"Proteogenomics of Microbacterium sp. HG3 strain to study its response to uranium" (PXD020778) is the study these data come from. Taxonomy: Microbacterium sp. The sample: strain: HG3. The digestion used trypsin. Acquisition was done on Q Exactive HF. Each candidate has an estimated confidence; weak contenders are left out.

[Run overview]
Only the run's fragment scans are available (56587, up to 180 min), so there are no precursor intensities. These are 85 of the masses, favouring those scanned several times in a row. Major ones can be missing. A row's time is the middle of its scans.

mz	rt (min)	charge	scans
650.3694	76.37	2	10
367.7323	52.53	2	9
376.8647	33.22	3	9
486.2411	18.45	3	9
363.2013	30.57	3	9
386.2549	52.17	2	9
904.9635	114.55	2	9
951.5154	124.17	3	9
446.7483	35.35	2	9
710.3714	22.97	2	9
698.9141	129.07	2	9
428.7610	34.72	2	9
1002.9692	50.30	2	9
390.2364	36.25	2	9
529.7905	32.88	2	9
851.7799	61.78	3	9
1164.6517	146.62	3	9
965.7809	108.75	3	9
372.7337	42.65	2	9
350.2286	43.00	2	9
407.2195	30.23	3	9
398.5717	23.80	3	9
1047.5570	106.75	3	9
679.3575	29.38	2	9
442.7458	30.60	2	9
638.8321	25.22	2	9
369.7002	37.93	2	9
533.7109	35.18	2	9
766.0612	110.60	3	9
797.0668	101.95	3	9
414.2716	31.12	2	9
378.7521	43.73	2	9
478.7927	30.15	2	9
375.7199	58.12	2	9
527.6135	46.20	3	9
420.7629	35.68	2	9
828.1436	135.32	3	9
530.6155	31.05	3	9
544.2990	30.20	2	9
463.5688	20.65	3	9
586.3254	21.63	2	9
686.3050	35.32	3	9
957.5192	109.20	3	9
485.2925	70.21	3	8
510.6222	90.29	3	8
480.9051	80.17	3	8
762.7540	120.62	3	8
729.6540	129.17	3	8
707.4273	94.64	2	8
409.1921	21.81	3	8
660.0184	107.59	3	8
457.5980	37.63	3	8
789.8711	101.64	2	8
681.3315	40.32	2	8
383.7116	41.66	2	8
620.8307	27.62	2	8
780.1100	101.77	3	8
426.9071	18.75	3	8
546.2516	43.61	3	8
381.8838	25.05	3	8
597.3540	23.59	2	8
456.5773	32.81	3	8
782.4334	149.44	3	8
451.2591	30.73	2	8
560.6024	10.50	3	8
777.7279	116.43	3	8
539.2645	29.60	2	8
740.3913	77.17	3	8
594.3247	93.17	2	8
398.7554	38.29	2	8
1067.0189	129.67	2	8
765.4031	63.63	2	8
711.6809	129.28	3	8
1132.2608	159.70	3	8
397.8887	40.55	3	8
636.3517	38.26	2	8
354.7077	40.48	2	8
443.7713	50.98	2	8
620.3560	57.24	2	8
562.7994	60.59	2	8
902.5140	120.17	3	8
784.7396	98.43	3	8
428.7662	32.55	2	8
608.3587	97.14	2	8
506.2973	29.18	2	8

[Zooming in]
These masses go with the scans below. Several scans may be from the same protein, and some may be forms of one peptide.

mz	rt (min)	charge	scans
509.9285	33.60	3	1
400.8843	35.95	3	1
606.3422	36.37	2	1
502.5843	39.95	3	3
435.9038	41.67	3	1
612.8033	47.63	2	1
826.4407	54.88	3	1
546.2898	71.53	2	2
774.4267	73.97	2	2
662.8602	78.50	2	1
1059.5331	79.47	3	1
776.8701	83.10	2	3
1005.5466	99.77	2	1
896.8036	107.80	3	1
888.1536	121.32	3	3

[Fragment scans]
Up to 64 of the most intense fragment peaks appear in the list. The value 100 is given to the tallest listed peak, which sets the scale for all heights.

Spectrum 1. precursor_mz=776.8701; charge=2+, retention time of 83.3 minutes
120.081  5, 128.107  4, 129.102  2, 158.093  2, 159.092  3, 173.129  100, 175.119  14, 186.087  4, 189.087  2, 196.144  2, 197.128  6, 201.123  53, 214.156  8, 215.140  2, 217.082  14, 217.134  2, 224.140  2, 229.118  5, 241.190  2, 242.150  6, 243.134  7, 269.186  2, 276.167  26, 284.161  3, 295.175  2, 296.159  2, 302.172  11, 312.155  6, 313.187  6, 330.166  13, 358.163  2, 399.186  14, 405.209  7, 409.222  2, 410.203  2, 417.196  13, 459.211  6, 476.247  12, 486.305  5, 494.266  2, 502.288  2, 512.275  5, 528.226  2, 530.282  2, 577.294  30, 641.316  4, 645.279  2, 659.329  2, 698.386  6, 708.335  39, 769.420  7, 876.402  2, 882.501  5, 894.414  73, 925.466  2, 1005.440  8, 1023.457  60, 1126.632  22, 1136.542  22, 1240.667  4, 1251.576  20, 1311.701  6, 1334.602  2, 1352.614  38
Suggested sequence: SITDLEWMTAETR, almost certain
Fragment annotation:
158.09  y1-17
159.09  immonium W
173.13  a2
175.12  y1
189.09  TD-28 internal
197.13  IT-18 internal
201.12  b2
215.14  IT internal
217.08  TD internal
229.12  DL internal
243.13  LE internal
276.17  y2
284.16  b3-18
302.17  b3
312.16  ITD-18 internal
330.17  ITD internal
358.16  DLE internal
399.19  b4-18
405.21  y3
417.20  b4
459.21  TDLE internal
476.25  y4
502.29  a5
512.28  b5-18
530.28  b5
577.29  y5
641.32  b6-18
659.33  b6
708.34  y6
876.40  y7-18
894.41  y7
1005.44  y8-18
1023.46  y8
1136.54  y9
1251.58  y10
1334.60  y11-18
1352.61  y11

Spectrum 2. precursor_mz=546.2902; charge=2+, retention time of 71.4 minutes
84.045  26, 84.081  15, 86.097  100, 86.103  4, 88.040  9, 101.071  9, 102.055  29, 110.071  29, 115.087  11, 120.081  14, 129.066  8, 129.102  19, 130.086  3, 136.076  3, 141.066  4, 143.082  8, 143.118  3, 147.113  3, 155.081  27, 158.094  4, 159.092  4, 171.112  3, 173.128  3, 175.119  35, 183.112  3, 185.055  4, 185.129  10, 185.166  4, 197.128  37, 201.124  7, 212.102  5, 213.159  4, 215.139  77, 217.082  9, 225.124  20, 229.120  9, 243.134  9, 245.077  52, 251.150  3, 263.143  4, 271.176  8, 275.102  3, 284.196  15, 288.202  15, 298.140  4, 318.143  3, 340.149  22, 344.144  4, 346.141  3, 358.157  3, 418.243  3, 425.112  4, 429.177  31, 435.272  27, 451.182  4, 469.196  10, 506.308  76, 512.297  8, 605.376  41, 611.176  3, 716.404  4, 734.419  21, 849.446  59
Suggested sequence: ELDEVAFLR, almost certain
Fragment annotation:
84.05  immonium E-18
86.10  immonium L/I
88.04  immonium D
102.06  a1
120.08  immonium F
143.12  VA-28 internal
158.09  y1-17
171.11  VA internal
175.12  y1
201.12  LD-28 internal
215.14  a2
217.08  DE-28 internal
225.12  b2-18
229.12  LD internal
243.13  b2
245.08  DE internal
271.18  y2-17
288.20  y2
340.15  b3-18
344.14  DEV internal
358.16  b3
418.24  y3-17
435.27  y3
469.20  b4-18
506.31  y4
605.38  y5
716.40  y6-18
734.42  y6
849.45  y7

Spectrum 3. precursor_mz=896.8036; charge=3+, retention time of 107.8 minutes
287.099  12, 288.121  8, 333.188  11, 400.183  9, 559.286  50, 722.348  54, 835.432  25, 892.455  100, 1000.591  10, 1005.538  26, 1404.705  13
Suggested sequence: ASEASLNTGLQVLGGGDLLGIYPEGTR, highly likely
Fragment annotation:
287.10  GGGD internal
288.12  b3
333.19  y3
559.29  y5
722.35  y6
835.43  y7
892.46  y8
1005.54  y9
1404.71  y14

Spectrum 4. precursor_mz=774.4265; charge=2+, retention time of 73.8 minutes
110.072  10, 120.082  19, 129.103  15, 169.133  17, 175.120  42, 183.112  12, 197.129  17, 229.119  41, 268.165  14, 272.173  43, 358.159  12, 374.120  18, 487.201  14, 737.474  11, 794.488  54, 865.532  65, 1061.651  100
Suggested sequence: IDEEPVAGPAALIPR, almost certain
Fragment annotation:
169.13  PV-28 internal
175.12  y1
197.13  PV internal
229.12  b2
268.17  PVA internal
272.17  y2
358.16  b3
374.12  DEE internal
487.20  b4
737.47  y7
794.49  y8
865.53  y9
1061.65  y11

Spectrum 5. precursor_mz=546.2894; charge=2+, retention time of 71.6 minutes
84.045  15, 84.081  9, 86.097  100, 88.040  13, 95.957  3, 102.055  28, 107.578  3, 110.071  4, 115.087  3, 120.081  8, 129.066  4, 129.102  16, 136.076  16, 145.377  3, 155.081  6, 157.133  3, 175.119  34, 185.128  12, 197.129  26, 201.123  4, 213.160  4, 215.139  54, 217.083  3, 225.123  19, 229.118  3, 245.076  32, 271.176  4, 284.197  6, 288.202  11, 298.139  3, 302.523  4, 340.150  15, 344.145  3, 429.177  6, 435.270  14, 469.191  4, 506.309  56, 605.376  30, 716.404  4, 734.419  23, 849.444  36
Same precursor as scan 2 and at about the same time. Shared peaks include that scan's y1, y2, y3, y4, y5, y6 and y7.
Suggested sequence: ELDEVAFLR, almost certain
Fragment annotation:
84.05  immonium E-18
86.10  immonium L/I
88.04  immonium D
102.06  a1
120.08  immonium F
175.12  y1
201.12  LD-28 internal
215.14  a2
217.08  DE-28 internal
225.12  b2-18
229.12  LD internal
245.08  DE internal
271.18  y2-17
288.20  y2
340.15  b3-18
344.15  DEV internal
435.27  y3
469.19  b4-18
506.31  y4
605.38  y5
716.40  y6-18
734.42  y6
849.44  y7

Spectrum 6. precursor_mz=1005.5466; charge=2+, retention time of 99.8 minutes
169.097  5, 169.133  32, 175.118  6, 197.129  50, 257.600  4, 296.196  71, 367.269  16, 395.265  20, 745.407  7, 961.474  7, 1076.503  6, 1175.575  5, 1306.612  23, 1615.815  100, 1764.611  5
Suggested sequence: VPVVPVIMVDTDTAMPIGR, almost certain
Fragment annotation:
169.13  a2
175.12  y1
197.13  b2
296.20  b3
367.27  a4
395.27  b4
745.41  y7
961.47  y9
1076.50  y10
1175.58  y11
1306.61  y12
1615.82  y15

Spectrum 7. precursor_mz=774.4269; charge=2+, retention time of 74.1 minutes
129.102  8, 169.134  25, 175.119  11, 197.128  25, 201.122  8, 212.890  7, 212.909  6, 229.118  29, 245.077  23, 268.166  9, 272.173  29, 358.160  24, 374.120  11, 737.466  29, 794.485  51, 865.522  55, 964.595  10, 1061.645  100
Same precursor as scan 4 and at about the same time. Recurring here: that scan's b2, b3, y1, y2, y7, y8, y9 and y11.
Suggested sequence: IDEEPVAGPAALIPR, almost certain
Fragment annotation:
169.13  PV-28 internal
175.12  y1
197.13  PV internal
201.12  a2
229.12  b2
245.08  DE internal
268.17  PVA internal
272.17  y2
358.16  b3
374.12  DEE internal
737.47  y7
794.49  y8
865.52  y9
964.60  y10
1061.65  y11

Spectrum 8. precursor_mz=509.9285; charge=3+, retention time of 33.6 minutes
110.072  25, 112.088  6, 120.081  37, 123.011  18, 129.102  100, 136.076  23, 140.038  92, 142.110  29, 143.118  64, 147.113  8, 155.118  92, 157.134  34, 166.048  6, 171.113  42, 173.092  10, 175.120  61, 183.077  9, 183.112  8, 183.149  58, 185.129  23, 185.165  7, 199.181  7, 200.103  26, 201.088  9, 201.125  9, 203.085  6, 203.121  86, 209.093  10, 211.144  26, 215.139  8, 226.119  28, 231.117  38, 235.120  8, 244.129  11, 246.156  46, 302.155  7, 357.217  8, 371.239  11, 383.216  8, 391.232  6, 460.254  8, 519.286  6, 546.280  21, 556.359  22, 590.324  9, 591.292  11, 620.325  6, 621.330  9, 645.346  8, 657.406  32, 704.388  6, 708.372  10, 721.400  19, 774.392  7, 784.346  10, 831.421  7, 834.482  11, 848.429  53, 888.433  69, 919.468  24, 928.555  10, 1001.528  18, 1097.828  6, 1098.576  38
Suggested sequence: VMAQPLGGEVYHAR, almost certain
Fragment annotation:
110.07  immonium H
112.09  immonium R-17
136.08  immonium Y
175.12  y1
203.12  a2
231.12  b2
246.16  y2
302.16  b3
383.22  y3
546.28  y4
645.35  y5
774.39  y6
831.42  y7
888.43  y8
1001.53  y9
1098.58  y10

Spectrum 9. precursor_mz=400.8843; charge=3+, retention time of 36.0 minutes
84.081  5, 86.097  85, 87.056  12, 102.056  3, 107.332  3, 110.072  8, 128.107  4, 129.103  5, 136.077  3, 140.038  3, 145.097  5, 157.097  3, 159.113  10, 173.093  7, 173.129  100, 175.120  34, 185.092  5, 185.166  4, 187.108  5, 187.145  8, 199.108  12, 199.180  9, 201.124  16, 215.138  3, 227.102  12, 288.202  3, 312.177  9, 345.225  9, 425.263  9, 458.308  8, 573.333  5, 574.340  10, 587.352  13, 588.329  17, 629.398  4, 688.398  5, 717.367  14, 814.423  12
Suggested sequence: SLVSPEYLHR, almost certain
Fragment annotation:
86.10  immonium L/I
102.06  immonium E
110.07  immonium H
136.08  immonium Y
157.10  SP-28 internal
159.11  VS-28 internal
173.13  a2
175.12  y1
185.09  SP internal
187.11  VS internal
199.11  PE-28 internal
201.12  b2
227.10  PE internal
312.18  y2
425.26  y3
588.33  y4
717.37  y5
814.42  y6

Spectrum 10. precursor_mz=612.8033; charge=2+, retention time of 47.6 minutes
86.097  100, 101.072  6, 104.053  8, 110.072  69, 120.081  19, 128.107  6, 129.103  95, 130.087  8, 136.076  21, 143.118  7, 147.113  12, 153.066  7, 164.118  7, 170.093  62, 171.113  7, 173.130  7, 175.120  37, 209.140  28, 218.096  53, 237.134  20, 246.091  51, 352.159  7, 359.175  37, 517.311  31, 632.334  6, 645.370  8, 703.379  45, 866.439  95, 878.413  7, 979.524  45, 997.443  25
Suggested sequence: NMIYADSAALR, almost certain
Fragment annotation:
86.10  immonium L/I
104.05  immonium M
136.08  immonium Y
175.12  y1
218.10  a2
246.09  b2
359.18  b3
517.31  y5
632.33  y6
703.38  y7
866.44  y8
979.52  y9

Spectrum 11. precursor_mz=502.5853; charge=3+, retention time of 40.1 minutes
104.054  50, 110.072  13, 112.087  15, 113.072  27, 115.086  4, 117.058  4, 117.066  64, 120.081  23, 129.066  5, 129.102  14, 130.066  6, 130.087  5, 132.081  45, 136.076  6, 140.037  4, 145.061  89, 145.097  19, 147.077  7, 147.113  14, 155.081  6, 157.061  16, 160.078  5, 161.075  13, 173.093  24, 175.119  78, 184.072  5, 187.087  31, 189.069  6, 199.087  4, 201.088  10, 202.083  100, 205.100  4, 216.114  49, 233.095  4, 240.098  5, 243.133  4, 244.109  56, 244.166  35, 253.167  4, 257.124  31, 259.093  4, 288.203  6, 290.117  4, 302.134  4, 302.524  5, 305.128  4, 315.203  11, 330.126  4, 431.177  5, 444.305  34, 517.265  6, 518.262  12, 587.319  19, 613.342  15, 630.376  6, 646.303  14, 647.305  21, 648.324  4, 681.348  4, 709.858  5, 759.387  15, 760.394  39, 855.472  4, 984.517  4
Suggested sequence: SGGMTAEEIADLRR, almost certain
Fragment annotation:
104.05  immonium M
112.09  immonium R-17
117.07  a2
145.06  b2
145.10  TA-28 internal
155.08  TA-18 internal
161.08  GM-28 internal
173.09  TA internal
175.12  y1
184.07  b3-18
189.07  GM internal
201.09  AE internal
202.08  b3
205.10  MT-28 internal
233.10  MT internal
243.13  EI internal
259.09  EE internal
290.12  GMT internal
302.13  TAE internal
431.18  TAEE internal
444.31  y3
587.32  y10(2+)
613.34  y5-17
630.38  y5
681.35  y12(2+)
709.86  y13(2+)
855.47  y7-17
984.52  y8-17
Probable co-eluting peptide: GWIESDAPK [z=2] - y1 147.11, b2 244.11, y2 244.17, y3 315.20, y5 517.27, y6 646.30, y7 759.39

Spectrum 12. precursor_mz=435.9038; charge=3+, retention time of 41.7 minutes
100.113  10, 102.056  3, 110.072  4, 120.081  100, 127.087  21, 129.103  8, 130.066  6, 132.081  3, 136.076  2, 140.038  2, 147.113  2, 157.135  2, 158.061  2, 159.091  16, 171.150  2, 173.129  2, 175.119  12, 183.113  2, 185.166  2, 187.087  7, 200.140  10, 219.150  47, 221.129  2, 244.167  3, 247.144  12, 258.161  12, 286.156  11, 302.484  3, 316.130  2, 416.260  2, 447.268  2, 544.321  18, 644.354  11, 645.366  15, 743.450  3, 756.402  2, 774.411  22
Suggested sequence: FVVWETPSGKR, almost certain
Fragment annotation:
102.06  immonium E
120.08  immonium F
159.09  immonium W
175.12  y1
219.15  a2
247.14  b2
258.16  VW-28 internal
286.16  VW internal
316.13  WE internal
447.27  y4
544.32  y5
645.37  y6
756.40  y7-18
774.41  y7

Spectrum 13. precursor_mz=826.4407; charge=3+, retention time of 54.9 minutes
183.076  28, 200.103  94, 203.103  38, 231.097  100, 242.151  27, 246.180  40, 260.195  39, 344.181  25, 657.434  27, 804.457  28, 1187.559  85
Suggested sequence: TELLERNESDLGGYKDVQVAIK, about even
Fragment annotation:
203.10  a2
231.10  b2
260.20  y2
344.18  b3
657.43  y6
1187.56  b10

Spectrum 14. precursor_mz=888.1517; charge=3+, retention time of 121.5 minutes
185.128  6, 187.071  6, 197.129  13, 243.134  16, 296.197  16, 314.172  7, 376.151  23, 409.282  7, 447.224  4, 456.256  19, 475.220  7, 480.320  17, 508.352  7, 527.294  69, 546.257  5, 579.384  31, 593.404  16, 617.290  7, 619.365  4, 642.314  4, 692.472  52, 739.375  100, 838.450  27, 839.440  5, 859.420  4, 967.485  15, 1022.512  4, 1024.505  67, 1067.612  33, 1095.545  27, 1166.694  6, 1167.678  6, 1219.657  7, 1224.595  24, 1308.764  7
Suggested sequence: VPVVLAIPYDVAALEAGEVPEAPSPR as its M+3 isotope, highly likely
Fragment annotation:
197.13  b2
296.20  b3
314.17  ALE internal
376.15  PYD internal
409.28  PVVL internal
456.26  y4
475.22  PYDV internal
480.32  PVVLA internal
508.35  b5
527.29  y5
546.26  PYDVA internal
579.38  b6
593.40  PVVLAI internal
617.29  PYDVAA internal
692.47  b7
1067.61  b10
1166.69  b11
1308.76  b13

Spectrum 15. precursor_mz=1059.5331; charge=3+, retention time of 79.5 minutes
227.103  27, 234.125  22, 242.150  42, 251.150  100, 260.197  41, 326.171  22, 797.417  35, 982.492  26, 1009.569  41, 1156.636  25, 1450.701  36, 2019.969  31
Suggested sequence: IHTSTTGVLVFPEVDEPEEIHIDQNDLK as its M+1 isotope, highly likely
Fragment annotation:
227.10  PE internal
251.15  b2
260.20  y2
326.17  PEV internal
797.42  b8
982.49  y8
1009.57  b10
1156.64  b11
1450.70  y12
2019.97  y17

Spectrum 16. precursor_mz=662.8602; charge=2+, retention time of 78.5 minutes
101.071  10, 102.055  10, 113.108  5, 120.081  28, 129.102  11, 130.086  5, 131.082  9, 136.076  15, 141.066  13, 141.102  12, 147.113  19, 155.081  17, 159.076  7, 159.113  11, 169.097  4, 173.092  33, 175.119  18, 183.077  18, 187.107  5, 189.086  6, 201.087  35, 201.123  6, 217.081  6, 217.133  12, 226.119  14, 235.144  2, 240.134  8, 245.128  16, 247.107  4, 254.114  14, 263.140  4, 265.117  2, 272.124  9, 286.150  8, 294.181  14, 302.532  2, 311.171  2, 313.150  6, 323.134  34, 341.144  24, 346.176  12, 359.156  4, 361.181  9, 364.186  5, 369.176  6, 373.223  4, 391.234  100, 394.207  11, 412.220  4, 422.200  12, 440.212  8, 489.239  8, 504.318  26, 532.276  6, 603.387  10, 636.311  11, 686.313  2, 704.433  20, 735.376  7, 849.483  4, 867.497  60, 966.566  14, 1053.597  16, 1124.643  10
Suggested sequence: EAASVYTVLPFK, almost certain
Fragment annotation:
102.06  a1
120.08  immonium F
129.10  y1-18
130.09  y1-17
131.08  AS-28 internal
136.08  immonium Y
141.07  AS-18 internal
147.11  y1
159.08  AS internal
159.11  SV-28 internal
169.10  SV-18 internal
173.09  a2
183.08  b2-18
187.11  SV internal
201.09  b2
201.12  TV internal
217.13  PF-28 internal
235.14  VY-28 internal
245.13  PF internal
247.11  YT-18 internal
254.11  b3-18
263.14  VY internal
265.12  YT internal
272.12  b3
294.18  y2
341.14  b4-18
346.18  VYT-18 internal
359.16  b4
364.19  VYT internal
373.22  y3-18
391.23  y3
440.21  b5-18
504.32  y4
603.39  y5
704.43  y6
849.48  y7-18
867.50  y7
966.57  y8
1053.60  y9
1124.64  y10

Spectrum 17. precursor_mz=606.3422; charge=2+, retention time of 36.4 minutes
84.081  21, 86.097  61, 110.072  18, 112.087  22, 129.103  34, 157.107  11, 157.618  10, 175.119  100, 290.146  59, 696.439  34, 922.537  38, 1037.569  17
Suggested sequence: RIAELLPEDR, highly likely
Fragment annotation:
86.10  immonium L/I
112.09  immonium R-17
157.11  y1-18
175.12  y1
290.15  y2
696.44  b6
922.54  b8
1037.57  b9

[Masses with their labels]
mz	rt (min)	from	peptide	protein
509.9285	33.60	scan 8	VMAQPLGGEVYHAR	-
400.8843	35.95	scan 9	SLVSPEYLHR	-
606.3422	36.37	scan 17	RIAELLPEDR	Thiamine pyrophosphate-binding protein (A0ACD4B9P6)
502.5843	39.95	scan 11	SGGMTAEEIADLRR	-
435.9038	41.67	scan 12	FVVWETPSGKR	-
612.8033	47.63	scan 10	NMIYADSAALR	-
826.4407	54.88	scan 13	TELLERNESDLGGYKDVQVAIK (uncertain)	prfA, if the peptide is right
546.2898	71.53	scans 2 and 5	ELDEVAFLR	-
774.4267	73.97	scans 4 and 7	IDEEPVAGPAALIPR	-
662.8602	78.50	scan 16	EAASVYTVLPFK	-
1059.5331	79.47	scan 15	IHTSTTGVLVFPEVDEPEEIHIDQNDLK as its M+1 isotope	prfA
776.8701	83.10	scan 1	SITDLEWMTAETR	-
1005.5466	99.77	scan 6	VPVVPVIMVDTDTAMPIGR	1-acyl-sn-glycerol-3-phosphate acyltransferase (A0ACD4BAP8)
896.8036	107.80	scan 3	ASEASLNTGLQVLGGGDLLGIYPEGTR	1-acyl-sn-glycerol-3-phosphate acyltransferase (A0ACD4BAP8)
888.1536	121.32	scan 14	VPVVLAIPYDVAALEAGEVPEAPSPR as its M+3 isotope	Thiamine pyrophosphate-binding protein (A0ACD4B9P6)

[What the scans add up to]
- Scans 3 and 6: 2 peptides of 1-acyl-sn-glycerol-3-phosphate acyltransferase (NMQ05_07100, A0ACD4BAP8, Microbacterium maritypicum). These scans cover residues 96-122 and 144-162 of its 229 residues.
- Scans 14 and 17: 2 peptides of Thiamine pyrophosphate-binding protein (NMQ05_05720, A0ACD4B9P6, Microbacterium maritypicum). These scans cover residues 147-172 and 365-374 of its 549 residues.